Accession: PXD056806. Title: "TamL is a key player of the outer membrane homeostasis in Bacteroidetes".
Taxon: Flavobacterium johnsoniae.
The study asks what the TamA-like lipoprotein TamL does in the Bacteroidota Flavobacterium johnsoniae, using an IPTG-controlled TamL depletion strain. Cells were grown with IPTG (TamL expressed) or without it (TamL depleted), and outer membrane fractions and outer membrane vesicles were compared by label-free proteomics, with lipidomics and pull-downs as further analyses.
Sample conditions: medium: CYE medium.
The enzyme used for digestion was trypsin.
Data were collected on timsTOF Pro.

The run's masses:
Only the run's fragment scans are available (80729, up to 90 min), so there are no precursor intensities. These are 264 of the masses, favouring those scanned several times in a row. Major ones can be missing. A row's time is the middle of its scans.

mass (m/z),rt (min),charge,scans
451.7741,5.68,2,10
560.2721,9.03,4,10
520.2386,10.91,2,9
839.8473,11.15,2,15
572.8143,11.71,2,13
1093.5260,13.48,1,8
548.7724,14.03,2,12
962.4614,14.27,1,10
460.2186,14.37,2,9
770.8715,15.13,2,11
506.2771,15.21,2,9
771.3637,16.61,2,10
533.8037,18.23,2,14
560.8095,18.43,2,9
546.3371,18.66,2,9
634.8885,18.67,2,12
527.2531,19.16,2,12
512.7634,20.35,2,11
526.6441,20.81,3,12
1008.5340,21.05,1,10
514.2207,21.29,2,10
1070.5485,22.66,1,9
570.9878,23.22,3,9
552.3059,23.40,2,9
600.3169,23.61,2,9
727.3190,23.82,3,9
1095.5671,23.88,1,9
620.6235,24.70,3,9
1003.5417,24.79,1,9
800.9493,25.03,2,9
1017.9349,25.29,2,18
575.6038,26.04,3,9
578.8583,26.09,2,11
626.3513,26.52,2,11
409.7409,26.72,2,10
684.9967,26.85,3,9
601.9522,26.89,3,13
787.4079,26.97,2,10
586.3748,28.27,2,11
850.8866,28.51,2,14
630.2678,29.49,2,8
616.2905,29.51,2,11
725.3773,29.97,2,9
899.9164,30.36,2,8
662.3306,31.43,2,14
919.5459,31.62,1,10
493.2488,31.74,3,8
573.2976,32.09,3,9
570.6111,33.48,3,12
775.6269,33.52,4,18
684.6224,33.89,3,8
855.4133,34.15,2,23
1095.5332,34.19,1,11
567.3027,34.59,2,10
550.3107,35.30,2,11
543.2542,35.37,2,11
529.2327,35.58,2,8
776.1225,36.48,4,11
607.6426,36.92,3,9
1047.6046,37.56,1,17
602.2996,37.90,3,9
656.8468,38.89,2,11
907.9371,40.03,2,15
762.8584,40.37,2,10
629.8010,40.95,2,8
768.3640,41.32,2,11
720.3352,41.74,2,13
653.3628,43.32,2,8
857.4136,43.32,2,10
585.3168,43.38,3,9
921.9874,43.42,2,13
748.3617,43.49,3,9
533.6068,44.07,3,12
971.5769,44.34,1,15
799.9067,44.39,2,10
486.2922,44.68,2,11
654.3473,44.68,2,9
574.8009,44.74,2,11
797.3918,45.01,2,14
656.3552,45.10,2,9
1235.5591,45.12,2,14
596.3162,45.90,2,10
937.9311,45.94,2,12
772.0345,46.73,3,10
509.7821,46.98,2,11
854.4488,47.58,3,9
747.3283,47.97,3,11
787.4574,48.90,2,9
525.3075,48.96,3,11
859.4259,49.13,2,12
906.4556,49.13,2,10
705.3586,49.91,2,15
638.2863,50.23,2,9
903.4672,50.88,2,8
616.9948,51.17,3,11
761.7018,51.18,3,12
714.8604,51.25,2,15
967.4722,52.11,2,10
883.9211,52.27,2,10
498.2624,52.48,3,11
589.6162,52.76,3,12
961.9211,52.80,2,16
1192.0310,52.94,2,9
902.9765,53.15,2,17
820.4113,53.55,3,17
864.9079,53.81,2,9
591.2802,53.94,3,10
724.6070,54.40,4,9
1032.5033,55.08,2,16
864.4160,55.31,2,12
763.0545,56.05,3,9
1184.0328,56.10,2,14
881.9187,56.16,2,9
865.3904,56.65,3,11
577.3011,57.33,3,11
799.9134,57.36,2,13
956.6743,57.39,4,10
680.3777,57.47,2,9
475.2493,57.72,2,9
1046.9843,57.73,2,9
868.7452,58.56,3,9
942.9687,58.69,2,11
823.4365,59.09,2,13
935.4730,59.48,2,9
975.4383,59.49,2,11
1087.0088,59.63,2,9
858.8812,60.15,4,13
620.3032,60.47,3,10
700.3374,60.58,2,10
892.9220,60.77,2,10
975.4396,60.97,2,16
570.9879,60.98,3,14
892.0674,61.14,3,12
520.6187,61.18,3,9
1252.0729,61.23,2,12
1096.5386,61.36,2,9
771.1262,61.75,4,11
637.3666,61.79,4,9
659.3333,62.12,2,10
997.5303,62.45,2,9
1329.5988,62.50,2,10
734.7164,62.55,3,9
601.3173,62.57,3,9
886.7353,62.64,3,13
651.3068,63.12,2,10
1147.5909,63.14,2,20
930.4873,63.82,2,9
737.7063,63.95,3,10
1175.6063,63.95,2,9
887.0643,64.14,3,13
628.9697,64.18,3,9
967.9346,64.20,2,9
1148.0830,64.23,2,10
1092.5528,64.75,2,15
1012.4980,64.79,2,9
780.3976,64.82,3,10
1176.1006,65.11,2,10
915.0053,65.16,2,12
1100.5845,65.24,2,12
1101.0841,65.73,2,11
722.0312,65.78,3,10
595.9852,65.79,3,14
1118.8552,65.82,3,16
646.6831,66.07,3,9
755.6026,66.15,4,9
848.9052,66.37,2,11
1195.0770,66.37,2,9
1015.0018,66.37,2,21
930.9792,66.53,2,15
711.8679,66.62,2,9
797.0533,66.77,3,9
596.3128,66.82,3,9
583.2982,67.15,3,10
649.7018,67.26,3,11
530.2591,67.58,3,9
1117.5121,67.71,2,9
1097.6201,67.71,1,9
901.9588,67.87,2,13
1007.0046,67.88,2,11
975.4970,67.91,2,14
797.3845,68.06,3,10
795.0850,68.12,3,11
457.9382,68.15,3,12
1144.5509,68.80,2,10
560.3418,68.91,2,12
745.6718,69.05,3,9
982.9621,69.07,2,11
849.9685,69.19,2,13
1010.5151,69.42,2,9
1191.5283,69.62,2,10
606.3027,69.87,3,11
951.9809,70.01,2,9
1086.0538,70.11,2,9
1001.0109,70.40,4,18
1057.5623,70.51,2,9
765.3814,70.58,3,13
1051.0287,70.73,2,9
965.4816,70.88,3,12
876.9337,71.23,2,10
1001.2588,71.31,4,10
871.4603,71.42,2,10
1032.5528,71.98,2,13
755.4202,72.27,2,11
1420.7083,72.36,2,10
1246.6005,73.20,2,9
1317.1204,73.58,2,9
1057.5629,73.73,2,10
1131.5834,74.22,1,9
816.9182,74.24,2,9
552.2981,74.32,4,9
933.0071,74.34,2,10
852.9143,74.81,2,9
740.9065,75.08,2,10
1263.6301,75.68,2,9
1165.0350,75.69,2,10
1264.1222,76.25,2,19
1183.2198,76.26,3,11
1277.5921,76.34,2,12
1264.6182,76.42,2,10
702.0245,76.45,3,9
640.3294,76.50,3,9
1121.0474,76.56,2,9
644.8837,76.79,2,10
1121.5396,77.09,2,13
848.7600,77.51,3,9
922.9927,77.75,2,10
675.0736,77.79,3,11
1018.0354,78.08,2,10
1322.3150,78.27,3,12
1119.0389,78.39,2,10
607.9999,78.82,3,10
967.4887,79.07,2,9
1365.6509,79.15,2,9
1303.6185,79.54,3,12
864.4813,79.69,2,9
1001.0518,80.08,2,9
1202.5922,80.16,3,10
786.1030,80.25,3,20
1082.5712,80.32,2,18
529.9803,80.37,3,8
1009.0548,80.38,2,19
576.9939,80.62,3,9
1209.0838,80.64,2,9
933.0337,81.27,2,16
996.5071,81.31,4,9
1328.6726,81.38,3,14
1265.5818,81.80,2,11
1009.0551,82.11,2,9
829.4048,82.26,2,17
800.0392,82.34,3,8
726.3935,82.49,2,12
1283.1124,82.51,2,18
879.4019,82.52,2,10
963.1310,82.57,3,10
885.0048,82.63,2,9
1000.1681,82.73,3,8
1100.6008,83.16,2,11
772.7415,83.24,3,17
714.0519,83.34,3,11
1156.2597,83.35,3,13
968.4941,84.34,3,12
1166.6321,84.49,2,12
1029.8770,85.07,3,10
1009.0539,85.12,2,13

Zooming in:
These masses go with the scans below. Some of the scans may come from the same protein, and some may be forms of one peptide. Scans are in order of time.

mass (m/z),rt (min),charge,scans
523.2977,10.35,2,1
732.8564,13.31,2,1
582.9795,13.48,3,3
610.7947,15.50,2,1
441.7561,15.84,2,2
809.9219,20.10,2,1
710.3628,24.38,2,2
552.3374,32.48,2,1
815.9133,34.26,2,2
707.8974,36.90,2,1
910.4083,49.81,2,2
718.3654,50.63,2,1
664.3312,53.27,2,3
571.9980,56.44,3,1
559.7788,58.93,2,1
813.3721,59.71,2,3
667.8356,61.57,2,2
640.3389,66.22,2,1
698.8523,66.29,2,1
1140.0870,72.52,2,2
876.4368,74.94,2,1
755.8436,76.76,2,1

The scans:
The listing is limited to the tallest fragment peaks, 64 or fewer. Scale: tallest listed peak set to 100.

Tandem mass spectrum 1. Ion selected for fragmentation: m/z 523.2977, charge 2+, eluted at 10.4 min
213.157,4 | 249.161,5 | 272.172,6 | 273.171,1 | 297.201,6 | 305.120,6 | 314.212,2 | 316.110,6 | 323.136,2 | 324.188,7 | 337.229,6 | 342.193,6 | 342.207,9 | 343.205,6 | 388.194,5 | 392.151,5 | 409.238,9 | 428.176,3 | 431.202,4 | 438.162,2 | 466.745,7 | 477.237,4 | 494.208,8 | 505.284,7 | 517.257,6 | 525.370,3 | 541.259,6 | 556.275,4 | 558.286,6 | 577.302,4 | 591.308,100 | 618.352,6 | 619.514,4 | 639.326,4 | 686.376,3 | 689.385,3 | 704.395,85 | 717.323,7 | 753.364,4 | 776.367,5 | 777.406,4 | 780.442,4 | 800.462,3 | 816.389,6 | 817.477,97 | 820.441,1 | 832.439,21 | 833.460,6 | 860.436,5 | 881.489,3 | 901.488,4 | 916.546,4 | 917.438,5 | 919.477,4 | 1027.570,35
Best hit: EVIISNDKK
Estimated confidence: highly likely, 95%
From: TonB-dependent receptor (Fjoh_1696, A5FJ96)
Fragment annotation: 591.308 = y5, 817.477 = y7, 704.395 = y6, 342.207 = b3, 409.238 = y7^2+, 324.188 = b3-H2O, 753.364 = b7-H2O, 916.546 = y8, 639.326 = b6-NH3, 686.376 = y6-H2O, 800.462 = y7-NH3, 314.212 = a3

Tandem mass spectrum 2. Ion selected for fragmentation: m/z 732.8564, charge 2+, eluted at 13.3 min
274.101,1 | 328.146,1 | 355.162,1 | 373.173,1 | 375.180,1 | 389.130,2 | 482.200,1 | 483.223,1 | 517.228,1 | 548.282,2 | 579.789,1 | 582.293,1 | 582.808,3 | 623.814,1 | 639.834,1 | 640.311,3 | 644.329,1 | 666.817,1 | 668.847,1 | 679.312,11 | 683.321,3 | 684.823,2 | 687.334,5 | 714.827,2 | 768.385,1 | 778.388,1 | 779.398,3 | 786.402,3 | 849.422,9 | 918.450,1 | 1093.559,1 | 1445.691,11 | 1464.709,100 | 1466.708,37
Best hit: VSDADKAVMSQSAR
Estimated confidence: almost certain, 99%
From: histidine kinase (Fjoh_2316, A5FHH5)
Fragment annotation: 1464.709 = parent, 679.312 = y6, 849.422 = y8, 687.334 = b7, 683.321 = y13^2+, 786.402 = b8, 548.282 = y5, 778.388 = y7, 768.385 = b8-H2O, 582.293 = y11^2+, 373.173 = b4, 355.162 = b4-H2O

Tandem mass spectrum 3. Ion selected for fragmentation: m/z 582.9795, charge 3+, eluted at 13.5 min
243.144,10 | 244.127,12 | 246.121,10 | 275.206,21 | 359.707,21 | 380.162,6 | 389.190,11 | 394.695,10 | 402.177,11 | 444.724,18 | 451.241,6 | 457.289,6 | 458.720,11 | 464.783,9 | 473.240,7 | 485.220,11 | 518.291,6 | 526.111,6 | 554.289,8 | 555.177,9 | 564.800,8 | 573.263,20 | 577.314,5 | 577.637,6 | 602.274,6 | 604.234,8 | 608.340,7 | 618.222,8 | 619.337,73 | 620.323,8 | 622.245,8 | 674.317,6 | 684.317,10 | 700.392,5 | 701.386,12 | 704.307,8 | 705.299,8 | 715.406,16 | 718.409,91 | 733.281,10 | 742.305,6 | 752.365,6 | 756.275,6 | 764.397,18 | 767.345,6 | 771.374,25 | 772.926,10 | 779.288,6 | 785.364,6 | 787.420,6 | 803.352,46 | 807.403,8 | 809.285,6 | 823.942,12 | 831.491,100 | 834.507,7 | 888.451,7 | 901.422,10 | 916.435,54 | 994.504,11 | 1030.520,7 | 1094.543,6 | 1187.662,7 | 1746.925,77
Best hit: TTDNKNEILVTQDKK
Estimated confidence: almost certain, 99%
From: TonB-dependent receptor (Fjoh_1696, A5FJ96)
Fragment annotation: 831.491 = y7, 718.409 = y6, 1746.925 = parent, 619.337 = y5, 916.435 = b8, 803.352 = b7, 359.707 = y6^2+, 275.206 = y2, 764.397 = y13-NH3^2+, 715.406 = y12^2+, 244.127 = int(DK), 701.386 = y6-NH3, 402.177 = b7^2+, 458.720 = b8^2+, 243.144 = int(NK), 772.926 = y13^2+, 564.800 = b10^2+, 1187.662 = y10, 518.291 = y4, 674.317 = b6, 577.314 = parent-NH3^3+, 700.392 = y6-H2O

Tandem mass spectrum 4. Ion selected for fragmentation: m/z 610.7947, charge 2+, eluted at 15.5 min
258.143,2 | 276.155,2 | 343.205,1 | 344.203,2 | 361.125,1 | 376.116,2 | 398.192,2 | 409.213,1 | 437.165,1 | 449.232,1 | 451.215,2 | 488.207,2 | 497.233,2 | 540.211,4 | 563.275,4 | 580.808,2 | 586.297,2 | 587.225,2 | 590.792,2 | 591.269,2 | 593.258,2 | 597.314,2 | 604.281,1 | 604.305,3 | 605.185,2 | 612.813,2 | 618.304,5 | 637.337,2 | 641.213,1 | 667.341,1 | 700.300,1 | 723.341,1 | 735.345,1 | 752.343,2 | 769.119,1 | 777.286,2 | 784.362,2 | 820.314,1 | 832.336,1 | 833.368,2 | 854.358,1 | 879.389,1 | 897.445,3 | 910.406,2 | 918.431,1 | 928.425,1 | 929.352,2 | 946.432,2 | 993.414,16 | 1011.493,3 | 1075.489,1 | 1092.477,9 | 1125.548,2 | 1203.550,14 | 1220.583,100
Best hit: KVDEMNDIEK
Estimated confidence: almost certain, 99%
From: histidine kinase (Fjoh_2316, A5FHH5)
Fragment annotation: 993.414 = y8, 1092.477 = y9, 618.304 = y5, 258.143 = y2-H2O, 276.155 = y2, 488.207 = y8-H2O^2+, 700.300 = b6-NH3, 832.336 = b7

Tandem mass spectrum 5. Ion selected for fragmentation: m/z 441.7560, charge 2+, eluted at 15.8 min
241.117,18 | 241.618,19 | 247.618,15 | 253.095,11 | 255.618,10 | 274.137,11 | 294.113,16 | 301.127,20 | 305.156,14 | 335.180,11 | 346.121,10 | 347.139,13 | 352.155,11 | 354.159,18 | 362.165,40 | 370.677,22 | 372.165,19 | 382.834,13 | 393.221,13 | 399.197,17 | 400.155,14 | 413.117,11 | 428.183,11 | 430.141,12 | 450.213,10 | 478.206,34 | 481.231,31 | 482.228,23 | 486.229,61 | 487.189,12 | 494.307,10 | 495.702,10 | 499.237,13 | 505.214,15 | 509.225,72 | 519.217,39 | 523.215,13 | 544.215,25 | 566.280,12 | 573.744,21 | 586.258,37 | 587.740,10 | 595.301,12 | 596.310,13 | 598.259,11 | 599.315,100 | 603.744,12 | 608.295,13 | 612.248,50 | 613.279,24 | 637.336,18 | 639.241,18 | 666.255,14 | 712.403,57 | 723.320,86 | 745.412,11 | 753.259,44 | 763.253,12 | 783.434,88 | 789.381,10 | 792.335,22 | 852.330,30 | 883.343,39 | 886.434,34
Best hit: VALLSHDK
Estimated confidence: almost certain, 99%
From: Hypothetical lipoprotein (Fjoh_4930, A5FA36)
Fragment annotation: 599.315 = y5, 783.434 = y7, 486.229 = y4, 712.403 = y6, 399.197 = y3

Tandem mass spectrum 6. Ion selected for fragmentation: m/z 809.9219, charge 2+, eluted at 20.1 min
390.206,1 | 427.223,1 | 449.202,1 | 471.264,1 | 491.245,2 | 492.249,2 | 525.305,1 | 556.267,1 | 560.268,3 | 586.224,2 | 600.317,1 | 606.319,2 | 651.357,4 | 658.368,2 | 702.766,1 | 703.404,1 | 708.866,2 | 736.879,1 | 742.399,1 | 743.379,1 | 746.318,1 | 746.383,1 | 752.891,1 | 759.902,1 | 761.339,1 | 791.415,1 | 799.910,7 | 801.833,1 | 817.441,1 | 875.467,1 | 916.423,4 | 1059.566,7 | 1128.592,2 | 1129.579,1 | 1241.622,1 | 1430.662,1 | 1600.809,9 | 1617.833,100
Against scan 3, the neutral mass is about 128.09 Da lighter. Recurring here: scan 3's b8. Shifted by that mass, divided by the ion's charge: that scan's y4 to 390.206 (y3 here), y5 to 491.245 (y4 here), y7 to 703.404 (y6 here), y10 to 1059.566 (y9 here), y12^2+ to 651.357 (y11^2+ here).
Best hit: TTDNKNEILVTQDK
Estimated confidence: almost certain, 99%
From: TonB-dependent receptor (Fjoh_1696, A5FJ96)
Fragment annotation: 1059.566 = y9, 916.423 = b8, 651.357 = y11^2+, 560.268 = b5, 606.319 = b11-H2O^2+, 1128.592 = b10, 708.866 = y12^2+, 491.245 = y4, 390.206 = y3, 703.404 = y6, 736.879 = b13^2+

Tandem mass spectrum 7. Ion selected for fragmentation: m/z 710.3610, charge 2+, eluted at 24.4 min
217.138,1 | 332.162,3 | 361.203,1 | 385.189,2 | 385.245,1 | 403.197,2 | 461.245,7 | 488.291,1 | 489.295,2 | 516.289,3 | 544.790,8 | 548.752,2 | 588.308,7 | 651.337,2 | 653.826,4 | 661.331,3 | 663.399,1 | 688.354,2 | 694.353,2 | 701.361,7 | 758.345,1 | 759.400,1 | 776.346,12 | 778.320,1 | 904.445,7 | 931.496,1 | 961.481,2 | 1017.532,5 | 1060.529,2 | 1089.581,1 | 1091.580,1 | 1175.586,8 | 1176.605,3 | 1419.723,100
Best hit: LMSAIKDAETGQR
Estimated confidence: highly likely, 90%
From: histidine kinase (Fjoh_2316, A5FHH5)
Fragment annotation: 1419.723 = parent, 776.346 = y7, 544.790 = y10^2+, 1175.586 = y11, 461.245 = y4, 904.445 = y8, 588.308 = y11^2+, 701.361 = parent-H2O^2+, 1017.532 = y9, 653.826 = y12^2+, 332.162 = b3, 661.331 = y6, 516.289 = b5, 385.189 = b4-H2O, 403.197 = b4, 1060.529 = b10, 217.138 = a2, 758.345 = y7-H2O, 759.400 = b7, 488.291 = a5

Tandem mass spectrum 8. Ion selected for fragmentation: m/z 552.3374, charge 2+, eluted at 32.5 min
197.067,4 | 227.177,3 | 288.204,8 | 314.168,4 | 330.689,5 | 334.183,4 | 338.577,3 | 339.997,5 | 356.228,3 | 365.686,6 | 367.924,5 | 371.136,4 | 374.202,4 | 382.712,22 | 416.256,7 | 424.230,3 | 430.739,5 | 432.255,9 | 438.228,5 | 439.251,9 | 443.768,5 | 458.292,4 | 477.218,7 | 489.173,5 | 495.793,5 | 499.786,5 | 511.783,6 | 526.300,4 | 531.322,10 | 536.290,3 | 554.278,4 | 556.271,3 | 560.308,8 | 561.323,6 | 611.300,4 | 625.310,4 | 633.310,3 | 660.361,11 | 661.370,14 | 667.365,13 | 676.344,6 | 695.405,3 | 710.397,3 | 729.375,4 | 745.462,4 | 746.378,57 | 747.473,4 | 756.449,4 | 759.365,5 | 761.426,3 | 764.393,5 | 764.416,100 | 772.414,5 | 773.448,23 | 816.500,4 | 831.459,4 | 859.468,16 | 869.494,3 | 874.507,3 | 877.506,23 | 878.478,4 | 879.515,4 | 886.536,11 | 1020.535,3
Best hit: ILLPNHQIR
Estimated confidence: almost certain, 99%
From: histidine kinase (Fjoh_2316, A5FHH5)
Fragment annotation: 764.416 = y6, 877.506 = y7, 382.712 = y6^2+, 667.365 = y5, 439.251 = y7^2+, 288.204 = y2, 416.256 = y3, 477.218 = int(PNHQ), 430.739 = y7-NH3^2+, 495.793 = y8^2+, 374.202 = y6-NH3^2+, 334.183 = y5^2+, 227.177 = b2, 536.290 = y4-NH3

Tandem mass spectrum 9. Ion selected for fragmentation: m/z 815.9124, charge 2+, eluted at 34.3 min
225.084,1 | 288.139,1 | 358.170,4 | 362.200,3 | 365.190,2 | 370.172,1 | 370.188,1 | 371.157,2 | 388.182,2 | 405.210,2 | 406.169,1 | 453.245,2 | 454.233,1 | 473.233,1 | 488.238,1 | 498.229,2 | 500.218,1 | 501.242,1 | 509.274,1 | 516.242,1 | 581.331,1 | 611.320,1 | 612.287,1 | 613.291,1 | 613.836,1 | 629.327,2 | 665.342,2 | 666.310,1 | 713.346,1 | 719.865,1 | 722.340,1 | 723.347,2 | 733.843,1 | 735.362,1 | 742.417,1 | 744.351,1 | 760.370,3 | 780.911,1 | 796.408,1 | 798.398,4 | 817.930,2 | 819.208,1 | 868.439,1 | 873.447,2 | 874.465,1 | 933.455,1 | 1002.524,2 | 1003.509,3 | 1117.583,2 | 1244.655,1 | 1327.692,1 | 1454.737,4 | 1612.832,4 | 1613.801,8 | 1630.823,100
Best hit: GTQTQIELNHFSQK
Estimated confidence: highly likely, 90%
From: Hypothetical lipoprotein (Fjoh_4930, A5FA36)
Fragment annotation: 1630.823 = parent, 1454.737 = y12-H2O, 760.370 = y6, 362.200 = y3, 629.327 = b6, 388.182 = b4, 498.229 = b5-H2O, 873.447 = y7, 371.157 = b4-NH3, 733.843 = b13-H2O^2+, 612.287 = b6-NH3, 370.172 = b4-H2O, 509.274 = y4, 611.320 = b6-H2O, 516.242 = b5

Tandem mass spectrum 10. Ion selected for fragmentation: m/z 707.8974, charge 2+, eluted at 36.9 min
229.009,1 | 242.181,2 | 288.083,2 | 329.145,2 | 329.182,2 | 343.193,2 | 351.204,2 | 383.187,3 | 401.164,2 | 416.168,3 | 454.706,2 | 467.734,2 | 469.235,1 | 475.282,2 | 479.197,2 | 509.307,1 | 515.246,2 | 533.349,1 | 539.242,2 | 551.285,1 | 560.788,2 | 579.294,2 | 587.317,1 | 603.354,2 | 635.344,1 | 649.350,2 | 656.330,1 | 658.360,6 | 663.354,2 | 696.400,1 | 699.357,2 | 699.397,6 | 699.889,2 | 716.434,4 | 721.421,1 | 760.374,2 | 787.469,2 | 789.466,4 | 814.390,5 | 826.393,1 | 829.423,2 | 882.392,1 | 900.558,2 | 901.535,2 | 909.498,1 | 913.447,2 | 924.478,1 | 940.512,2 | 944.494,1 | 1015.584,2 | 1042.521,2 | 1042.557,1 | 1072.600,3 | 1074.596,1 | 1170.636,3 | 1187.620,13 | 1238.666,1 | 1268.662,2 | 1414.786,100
Best hit: VKDGDLALQTNLK
Estimated confidence: almost certain, 99%
From: TonB-dependent receptor (Fjoh_1696, A5FJ96)
Fragment annotation: 1414.786 = parent, 1187.620 = y11, 658.360 = y12^2+, 699.397 = parent-NH3^2+, 716.434 = y6, 383.187 = b4-NH3, 1072.600 = y10, 288.083 = int(DGD), 329.182 = int(TNL), 900.558 = y8, 343.193 = b3, 940.512 = b9, 787.469 = y7, 649.350 = y12-H2O^2+, 401.164 = int(DGDL), 1015.584 = y9, 603.354 = y5, 1268.662 = b12, 515.246 = b5, 475.282 = y4, 699.357 = b7

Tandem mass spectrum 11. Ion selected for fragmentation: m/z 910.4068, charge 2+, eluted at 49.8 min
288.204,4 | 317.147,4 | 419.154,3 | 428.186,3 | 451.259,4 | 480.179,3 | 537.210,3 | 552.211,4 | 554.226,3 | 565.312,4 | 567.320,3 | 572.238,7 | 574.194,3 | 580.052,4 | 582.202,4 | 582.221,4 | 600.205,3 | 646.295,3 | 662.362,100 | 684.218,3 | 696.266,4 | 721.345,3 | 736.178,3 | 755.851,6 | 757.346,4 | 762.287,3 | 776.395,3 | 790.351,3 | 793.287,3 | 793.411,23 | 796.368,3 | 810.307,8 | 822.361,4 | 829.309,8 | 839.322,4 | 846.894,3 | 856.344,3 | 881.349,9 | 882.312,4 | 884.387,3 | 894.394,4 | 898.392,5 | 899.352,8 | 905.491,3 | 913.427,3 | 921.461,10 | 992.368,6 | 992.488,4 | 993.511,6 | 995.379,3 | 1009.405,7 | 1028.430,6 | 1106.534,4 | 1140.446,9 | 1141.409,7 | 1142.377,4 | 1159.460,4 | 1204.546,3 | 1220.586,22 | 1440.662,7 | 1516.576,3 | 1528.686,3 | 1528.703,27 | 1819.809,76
Best hit: EYSGYNNAQMPNYIR
Estimated confidence: almost certain, 99%
From: TonB-dependent receptor (Fjoh_1696, A5FJ96)
Fragment annotation: 662.362 = y5, 1819.809 = parent, 793.411 = y6, 1220.586 = y10, 921.461 = y7, 1140.446 = b10-H2O, 881.349 = b8-H2O, 899.352 = b8, 810.307 = b7-H2O, 1440.662 = y12, 1009.405 = b9-H2O, 1141.409 = b10-NH3, 755.851 = y13-NH3^2+, 696.266 = b6-H2O, 1106.534 = y9, 451.259 = y3, 565.312 = y4, 582.221 = b5-H2O, 992.488 = y8, 288.204 = y2, 882.312 = b8-NH3, 428.186 = int(NNAQ), 419.154 = b4-H2O

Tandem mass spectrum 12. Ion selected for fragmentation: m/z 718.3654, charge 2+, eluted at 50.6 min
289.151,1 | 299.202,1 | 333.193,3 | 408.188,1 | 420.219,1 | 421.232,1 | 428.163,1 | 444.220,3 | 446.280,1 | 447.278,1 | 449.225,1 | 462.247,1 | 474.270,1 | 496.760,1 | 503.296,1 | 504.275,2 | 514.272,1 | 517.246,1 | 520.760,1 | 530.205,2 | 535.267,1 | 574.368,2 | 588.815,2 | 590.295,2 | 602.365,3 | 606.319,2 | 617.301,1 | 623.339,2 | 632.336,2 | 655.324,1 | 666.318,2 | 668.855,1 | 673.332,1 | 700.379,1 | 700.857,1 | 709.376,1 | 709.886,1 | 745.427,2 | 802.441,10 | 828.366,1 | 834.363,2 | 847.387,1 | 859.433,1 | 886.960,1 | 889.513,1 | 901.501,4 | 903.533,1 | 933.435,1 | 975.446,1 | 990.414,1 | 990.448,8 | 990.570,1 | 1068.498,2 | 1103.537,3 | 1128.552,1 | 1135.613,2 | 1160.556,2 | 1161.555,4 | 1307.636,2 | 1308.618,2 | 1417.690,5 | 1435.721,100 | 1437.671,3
Best hit: LM(ox)SAIKDAETGQR
Estimated confidence: about even, 60%
From: histidine kinase (Fjoh_2316, A5FHH5), if the peptide is right
Fragment annotation: 1435.721 = parent, 444.220 = y4-NH3, 590.295 = y5, 514.272 = b5-H2O

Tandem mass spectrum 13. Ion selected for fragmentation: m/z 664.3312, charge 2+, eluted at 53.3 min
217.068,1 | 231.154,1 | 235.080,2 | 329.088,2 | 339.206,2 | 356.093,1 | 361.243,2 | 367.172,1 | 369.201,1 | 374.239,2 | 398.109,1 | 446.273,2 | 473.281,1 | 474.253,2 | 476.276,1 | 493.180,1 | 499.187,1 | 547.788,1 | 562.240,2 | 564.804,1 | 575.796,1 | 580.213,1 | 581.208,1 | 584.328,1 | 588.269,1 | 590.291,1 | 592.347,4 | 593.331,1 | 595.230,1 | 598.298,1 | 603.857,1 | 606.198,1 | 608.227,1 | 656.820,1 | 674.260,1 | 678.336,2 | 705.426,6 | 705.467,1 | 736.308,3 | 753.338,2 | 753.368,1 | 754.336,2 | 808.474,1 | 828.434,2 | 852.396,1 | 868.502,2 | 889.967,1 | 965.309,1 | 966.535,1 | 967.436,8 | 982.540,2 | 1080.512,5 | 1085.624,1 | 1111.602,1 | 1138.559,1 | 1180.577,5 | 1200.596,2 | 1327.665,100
Best hit: C(cam)GQNYLFAGAVK
Estimated confidence: highly likely, 90%
From: Uncharacterized protein (Fjoh_4154, A5FCA6)
Fragment annotation: 705.426 = y7, 592.347 = y6, 736.308 = b6, 868.502 = y8, 374.239 = y4, 329.088 = b3-NH3, 982.540 = y9, 606.198 = b5-NH3, 575.796 = y11-NH3^2+

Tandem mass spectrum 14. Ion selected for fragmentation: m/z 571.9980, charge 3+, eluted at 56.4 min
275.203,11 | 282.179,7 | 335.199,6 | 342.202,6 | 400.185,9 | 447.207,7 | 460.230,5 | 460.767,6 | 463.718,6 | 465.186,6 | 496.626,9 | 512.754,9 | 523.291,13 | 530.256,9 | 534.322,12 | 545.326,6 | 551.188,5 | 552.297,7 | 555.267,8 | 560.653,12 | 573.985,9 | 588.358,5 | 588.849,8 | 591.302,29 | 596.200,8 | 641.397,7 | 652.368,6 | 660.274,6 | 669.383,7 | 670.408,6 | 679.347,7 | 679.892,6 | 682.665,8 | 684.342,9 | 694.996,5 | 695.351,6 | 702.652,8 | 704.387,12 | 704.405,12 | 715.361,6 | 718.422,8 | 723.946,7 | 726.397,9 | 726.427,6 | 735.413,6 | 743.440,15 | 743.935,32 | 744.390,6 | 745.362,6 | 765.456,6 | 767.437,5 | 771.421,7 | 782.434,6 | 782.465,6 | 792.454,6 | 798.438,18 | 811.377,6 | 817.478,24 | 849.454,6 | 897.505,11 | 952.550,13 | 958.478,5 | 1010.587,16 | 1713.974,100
Compared with scan 1, this peptide measures about 668.39 Da heavier. Shared peaks include scan 1's y5, y6 and y7. Shifted by that mass, divided by the ion's charge: that scan's b3 to 1010.587 (b9 here), y7^2+ to 743.440 (y13^2+ here).
Best hit: DIAQLKEVIISNDKK
Estimated confidence: almost certain, 98%
From: TonB-dependent receptor (Fjoh_1696, A5FJ96)
Fragment annotation: 1713.974 = parent, 591.302 = y5, 817.478 = y7, 798.438 = b7, 1010.587 = b9, 743.440 = y13^2+, 523.291 = y9^2+, 704.387 = y6, 897.505 = b8, 275.203 = y2, 669.383 = b6, 641.397 = a6, 342.202 = int(EVI), 652.368 = b6-NH3, 335.199 = b6^2+

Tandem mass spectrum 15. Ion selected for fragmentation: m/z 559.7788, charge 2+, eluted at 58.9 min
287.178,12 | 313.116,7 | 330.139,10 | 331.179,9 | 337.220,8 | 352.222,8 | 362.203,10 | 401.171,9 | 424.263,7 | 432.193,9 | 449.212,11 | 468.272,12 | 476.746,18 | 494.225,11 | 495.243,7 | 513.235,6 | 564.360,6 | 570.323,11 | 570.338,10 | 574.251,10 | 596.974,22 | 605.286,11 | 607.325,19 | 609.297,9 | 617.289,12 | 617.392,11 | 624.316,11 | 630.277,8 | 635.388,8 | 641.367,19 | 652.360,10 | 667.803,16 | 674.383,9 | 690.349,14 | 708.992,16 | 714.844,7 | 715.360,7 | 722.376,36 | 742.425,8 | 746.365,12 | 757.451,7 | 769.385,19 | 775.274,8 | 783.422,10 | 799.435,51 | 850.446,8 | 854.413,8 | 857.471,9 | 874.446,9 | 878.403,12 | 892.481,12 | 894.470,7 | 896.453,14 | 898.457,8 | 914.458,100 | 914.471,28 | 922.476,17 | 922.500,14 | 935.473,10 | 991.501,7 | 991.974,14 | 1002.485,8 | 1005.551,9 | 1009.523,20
Best hit: GFDGTAFIYK
Estimated confidence: almost certain, 99%
From: Hypothetical lipoprotein (Fjoh_4930, A5FA36)
Fragment annotation: 914.458 = y8, 799.435 = y7, 641.367 = y5, 896.453 = y8-H2O, 570.323 = y4, 742.425 = y6

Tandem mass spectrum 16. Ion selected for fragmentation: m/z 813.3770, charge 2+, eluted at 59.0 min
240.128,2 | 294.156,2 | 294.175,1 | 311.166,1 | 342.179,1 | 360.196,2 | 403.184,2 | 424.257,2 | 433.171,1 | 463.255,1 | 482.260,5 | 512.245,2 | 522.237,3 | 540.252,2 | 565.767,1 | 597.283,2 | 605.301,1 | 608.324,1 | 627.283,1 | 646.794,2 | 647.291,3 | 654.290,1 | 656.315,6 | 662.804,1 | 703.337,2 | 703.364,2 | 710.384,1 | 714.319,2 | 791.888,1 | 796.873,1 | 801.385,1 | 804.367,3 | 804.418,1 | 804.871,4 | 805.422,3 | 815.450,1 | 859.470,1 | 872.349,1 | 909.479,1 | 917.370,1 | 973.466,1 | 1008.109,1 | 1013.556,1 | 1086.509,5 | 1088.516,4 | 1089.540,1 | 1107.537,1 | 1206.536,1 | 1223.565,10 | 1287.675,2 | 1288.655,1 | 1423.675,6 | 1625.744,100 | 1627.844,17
Best hit: SDLSHNDFLDSTFK
Estimated confidence: almost certain, 99%
From: Uncharacterized protein YjbI, contains pentapeptide repeats (SAMN05444388_103163, A0A1M5KRE9)
Fragment annotation: 1625.744 = parent, 1223.565 = y10, 1423.675 = y12, 1086.509 = y9, 482.260 = y4, 804.871 = parent-NH3^2+, 522.237 = b5-H2O, 804.367 = parent-H2O^2+, 647.291 = y11-NH3^2+, 597.283 = y5, 703.337 = y12-H2O^2+, 403.184 = b4, 646.794 = y11-H2O^2+, 654.290 = b6, 1206.536 = y10-NH3, 710.384 = y6, 294.175 = y2

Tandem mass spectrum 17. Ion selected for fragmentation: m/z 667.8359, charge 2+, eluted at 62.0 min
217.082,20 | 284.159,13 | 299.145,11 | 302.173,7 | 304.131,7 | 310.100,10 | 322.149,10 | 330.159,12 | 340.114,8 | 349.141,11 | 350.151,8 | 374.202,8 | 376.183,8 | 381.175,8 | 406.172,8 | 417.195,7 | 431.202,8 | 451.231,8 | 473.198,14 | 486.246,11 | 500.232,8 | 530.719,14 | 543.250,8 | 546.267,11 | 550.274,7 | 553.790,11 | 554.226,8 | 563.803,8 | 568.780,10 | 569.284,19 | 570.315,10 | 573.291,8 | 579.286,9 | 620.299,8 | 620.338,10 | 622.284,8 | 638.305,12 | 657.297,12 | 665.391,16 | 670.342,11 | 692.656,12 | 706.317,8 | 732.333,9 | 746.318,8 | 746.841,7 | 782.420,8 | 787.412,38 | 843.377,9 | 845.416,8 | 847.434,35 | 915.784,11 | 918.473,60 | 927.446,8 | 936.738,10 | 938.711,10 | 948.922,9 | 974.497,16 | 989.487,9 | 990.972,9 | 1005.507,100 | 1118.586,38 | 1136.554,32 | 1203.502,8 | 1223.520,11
Best hit: TDISANYYFIK
Estimated confidence: highly likely, 90%
From: TonB-dependent receptor (Fjoh_1696, A5FJ96)
Fragment annotation: 1005.507 = y8, 918.473 = y7, 1118.586 = y9, 847.434 = y6, 217.082 = b2, 451.231 = y7-NH3^2+, 417.195 = b4, 302.173 = a3

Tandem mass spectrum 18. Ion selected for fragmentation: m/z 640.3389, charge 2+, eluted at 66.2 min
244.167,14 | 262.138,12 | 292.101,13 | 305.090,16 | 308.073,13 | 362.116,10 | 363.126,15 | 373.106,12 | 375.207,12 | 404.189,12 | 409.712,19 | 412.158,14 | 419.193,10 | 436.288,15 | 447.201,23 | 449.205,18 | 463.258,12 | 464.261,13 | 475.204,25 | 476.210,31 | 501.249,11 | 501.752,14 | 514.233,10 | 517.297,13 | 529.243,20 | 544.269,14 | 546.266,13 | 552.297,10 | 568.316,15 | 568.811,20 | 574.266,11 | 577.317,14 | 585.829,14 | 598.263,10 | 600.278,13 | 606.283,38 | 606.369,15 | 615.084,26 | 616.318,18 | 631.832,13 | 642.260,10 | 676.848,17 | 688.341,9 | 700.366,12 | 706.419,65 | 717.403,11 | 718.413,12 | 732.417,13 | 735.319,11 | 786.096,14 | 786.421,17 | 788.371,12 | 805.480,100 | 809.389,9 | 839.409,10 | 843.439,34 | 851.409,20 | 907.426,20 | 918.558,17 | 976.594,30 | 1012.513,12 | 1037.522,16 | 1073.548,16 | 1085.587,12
Best hit: SGC(cam)GLVTTFIPK
Estimated confidence: almost certain, 99%
From: ADP-dependent (S)-NAD(P)H-hydrate dehydratase (nnrD, A0A1J7BSB6)
Fragment annotation: 805.480 = y7, 706.419 = y6, 475.204 = b5, 447.201 = a5, 918.558 = y8, 305.090 = b3, 568.316 = y10^2+, 244.167 = y2, 631.832 = parent-NH3^2+, 463.258 = int(TTFI), 574.266 = b6, 362.116 = b4

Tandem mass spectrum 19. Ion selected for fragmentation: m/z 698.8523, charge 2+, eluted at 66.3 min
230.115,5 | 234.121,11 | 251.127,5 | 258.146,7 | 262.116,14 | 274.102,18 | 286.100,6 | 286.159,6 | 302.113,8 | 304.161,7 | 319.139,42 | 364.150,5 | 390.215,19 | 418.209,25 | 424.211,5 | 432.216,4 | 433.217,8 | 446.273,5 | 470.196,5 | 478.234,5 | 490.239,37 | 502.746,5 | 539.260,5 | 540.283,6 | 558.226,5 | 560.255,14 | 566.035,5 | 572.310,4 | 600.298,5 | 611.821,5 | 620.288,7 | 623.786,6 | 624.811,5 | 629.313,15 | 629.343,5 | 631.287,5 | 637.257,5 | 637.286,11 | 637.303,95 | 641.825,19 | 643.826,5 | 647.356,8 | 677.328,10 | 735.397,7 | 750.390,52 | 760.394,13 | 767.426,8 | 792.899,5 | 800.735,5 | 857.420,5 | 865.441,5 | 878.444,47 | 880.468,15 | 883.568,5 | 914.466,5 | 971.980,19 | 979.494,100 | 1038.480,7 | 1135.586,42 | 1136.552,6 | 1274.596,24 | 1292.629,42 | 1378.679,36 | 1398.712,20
Best hit: NFGVTQIFGSGNR
Estimated confidence: almost certain, 99%
From: TonB-dependent receptor (Fjoh_1696, A5FJ96)
Fragment annotation: 979.494 = y9, 637.303 = y6, 750.390 = y7, 878.444 = y8, 1135.586 = y11, 319.139 = b3, 490.239 = y5, 418.209 = b4, 390.215 = a4, 641.825 = y12^2+, 629.313 = b6-H2O, 262.116 = b2, 760.394 = b7, 234.121 = a2, 433.217 = y4, 302.113 = b3-NH3, 258.146 = int(GVT), 620.288 = y6-NH3, 230.115 = int(TQ)

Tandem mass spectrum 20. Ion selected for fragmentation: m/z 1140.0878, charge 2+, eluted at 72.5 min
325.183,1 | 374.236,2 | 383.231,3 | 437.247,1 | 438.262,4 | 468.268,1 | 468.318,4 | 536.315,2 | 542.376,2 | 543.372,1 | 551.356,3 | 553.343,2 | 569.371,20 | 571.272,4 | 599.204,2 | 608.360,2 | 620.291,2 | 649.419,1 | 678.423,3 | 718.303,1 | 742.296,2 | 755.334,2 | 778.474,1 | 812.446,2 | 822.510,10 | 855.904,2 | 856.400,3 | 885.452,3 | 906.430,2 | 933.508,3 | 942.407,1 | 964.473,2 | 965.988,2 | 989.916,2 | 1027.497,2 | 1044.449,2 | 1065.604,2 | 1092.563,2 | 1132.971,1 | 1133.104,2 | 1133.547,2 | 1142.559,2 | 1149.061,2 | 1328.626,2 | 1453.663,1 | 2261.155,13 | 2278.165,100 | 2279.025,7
Best hit: LLQLTPGVQ(deam)NSGDANGYLYVR
Estimated confidence: about even, 60%
Not ruled out: LLQLTPGVQNSGDAN(deam)GYLYVR (less likely, 25%)
Localization is not certain.
From: TonB-dependent receptor (Fjoh_1696, A5FJ96)
Fragment annotation under the best match: 569.371 = b5, 822.510 = b8, 468.318 = b4, 551.356 = b5-H2O, 856.400 = y16^2+ isotope, 906.430 = y17^2+, 1065.604 = b10, 1328.626 = y12, 855.904 = y16^2+, 437.247 = y3

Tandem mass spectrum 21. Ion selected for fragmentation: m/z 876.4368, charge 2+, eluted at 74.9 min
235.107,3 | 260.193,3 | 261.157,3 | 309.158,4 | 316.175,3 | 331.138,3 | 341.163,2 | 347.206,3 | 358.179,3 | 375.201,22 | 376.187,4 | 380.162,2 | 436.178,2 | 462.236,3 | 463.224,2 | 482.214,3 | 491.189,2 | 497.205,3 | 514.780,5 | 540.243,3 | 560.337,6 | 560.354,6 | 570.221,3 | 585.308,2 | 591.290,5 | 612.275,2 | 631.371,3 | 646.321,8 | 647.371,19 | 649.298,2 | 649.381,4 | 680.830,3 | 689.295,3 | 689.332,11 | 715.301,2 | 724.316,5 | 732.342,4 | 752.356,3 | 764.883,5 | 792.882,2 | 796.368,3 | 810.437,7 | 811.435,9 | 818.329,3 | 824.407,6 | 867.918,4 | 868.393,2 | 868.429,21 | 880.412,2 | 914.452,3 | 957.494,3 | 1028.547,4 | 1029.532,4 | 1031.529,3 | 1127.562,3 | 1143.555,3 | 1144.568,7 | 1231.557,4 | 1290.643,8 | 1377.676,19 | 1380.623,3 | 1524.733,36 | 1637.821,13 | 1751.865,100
Best hit: NLFSFDAFYSGDKLK
Estimated confidence: almost certain, 99%
From: TonB-dependent receptor (Fjoh_1696, A5FJ96)
Fragment annotation: 1751.865 = parent, 1524.733 = y13, 375.201 = b3, 647.371 = y6, 1377.676 = y12, 1637.821 = y14, 689.332 = y12^2+, 1290.643 = y11, 810.437 = y7, 560.337 = y5, 514.780 = y9^2+, 591.290 = b5-H2O, 867.918 = parent-NH3^2+, 1028.547 = y9, 1231.557 = b11-H2O, 462.236 = b4, 358.179 = b3-NH3, 1143.555 = y10, 680.830 = y12-NH3^2+, 260.193 = y2, 957.494 = y8, 261.157 = int(LF), 347.206 = a3, 235.107 = int(FS), 497.205 = int(FSFD)

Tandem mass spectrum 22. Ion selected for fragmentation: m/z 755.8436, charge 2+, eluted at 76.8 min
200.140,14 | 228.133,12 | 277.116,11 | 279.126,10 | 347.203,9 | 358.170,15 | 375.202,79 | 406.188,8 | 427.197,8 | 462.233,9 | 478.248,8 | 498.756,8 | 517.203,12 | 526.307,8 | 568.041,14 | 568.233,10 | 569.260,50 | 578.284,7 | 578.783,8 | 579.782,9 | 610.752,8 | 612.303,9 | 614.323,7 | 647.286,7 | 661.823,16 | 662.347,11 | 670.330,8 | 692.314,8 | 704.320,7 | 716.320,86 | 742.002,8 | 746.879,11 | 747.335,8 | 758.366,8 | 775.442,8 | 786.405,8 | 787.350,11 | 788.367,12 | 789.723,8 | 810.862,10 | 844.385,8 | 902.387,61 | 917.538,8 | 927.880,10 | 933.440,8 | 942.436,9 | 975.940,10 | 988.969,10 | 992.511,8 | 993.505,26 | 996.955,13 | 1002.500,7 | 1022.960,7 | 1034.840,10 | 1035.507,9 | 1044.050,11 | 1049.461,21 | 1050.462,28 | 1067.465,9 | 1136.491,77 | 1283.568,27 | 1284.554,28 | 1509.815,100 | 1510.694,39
Relative to scan 21, the neutral mass is about 241.19 Da lighter. The peaks in common include scan 21's b3 and b4. Moved by the same mass: scan 21's y6 to 406.188 (y4 here), y7 to 569.260 (y5 here), y8 to 716.320 (y6 here), y9 to 787.350 (y7 here), y10 to 902.387 (y8 here).
Best hit: NLFSFDAFYSGDK
Estimated confidence: almost certain, 99%
From: TonB-dependent receptor (Fjoh_1696, A5FJ96)
Fragment annotation: 716.320 = y6, 375.202 = b3, 1136.491 = y10, 902.387 = y8, 569.260 = y5, 1283.568 = y11, 1049.461 = y9, 358.170 = b3-NH3, 200.140 = a2, 228.133 = b2, 787.350 = y7, 347.203 = a3, 462.233 = b4, 942.436 = b8, 406.188 = y4, 747.335 = parent-NH3^2+

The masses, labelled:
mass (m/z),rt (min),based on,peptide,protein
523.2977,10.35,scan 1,EVIISNDKK,TonB-dependent receptor (A5FJ96)
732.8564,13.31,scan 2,VSDADKAVMSQSAR,histidine kinase (A5FHH5)
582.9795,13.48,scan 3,TTDNKNEILVTQDKK,TonB-dependent receptor (A5FJ96)
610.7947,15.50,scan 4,KVDEMNDIEK,histidine kinase (A5FHH5)
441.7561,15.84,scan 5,VALLSHDK,Hypothetical lipoprotein (A5FA36)
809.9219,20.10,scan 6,TTDNKNEILVTQDK,TonB-dependent receptor (A5FJ96)
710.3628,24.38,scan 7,LMSAIKDAETGQR,histidine kinase (A5FHH5)
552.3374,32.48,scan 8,ILLPNHQIR,histidine kinase (A5FHH5)
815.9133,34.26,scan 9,GTQTQIELNHFSQK,Hypothetical lipoprotein (A5FA36)
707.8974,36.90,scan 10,VKDGDLALQTNLK,TonB-dependent receptor (A5FJ96)
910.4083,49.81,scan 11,EYSGYNNAQMPNYIR,TonB-dependent receptor (A5FJ96)
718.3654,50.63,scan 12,LM(ox)SAIKDAETGQR (uncertain),"histidine kinase (A5FHH5), if the peptide is right"
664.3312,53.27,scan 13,C(cam)GQNYLFAGAVK,Uncharacterized protein (A5FCA6)
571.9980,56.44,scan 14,DIAQLKEVIISNDKK,TonB-dependent receptor (A5FJ96)
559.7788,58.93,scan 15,GFDGTAFIYK,Hypothetical lipoprotein (A5FA36)
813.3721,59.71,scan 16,SDLSHNDFLDSTFK,"Uncharacterized protein YjbI, contains pentapeptide repeats (A0A1M5KRE9)"
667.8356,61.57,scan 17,TDISANYYFIK,TonB-dependent receptor (A5FJ96)
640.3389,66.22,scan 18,SGC(cam)GLVTTFIPK,nnrD
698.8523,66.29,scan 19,NFGVTQIFGSGNR,TonB-dependent receptor (A5FJ96)
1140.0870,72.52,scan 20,LLQLTPGVQ(deam)NSGDANGYLYVR (site uncertain),TonB-dependent receptor (A5FJ96)
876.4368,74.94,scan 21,NLFSFDAFYSGDKLK,TonB-dependent receptor (A5FJ96)
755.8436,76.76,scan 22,NLFSFDAFYSGDK,TonB-dependent receptor (A5FJ96)

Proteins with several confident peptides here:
- Scans 1, 3, 6, 10, 11, 14, 17, 19, 20, 21 and 22: 11 peptides of TonB-dependent receptor (Fjoh_1696, A5FJ96). These scans cover residues 100-114, 147-167, 307-334, 643-655, 672-697 and 727-741 of its 756 residues.
- Scans 2, 4, 7 and 8: 4 peptides of histidine kinase (Fjoh_2316, A5FHH5). These scans cover residues 58-70, 160-169, 306-314 and 388-401 of its 594 residues. Scan 12 may belong here too.
- Scans 5, 9 and 15: 3 peptides of Hypothetical lipoprotein (Fjoh_4930, A5FA36). These scans cover residues 172-181, 220-227 and 242-255 of its 286 residues.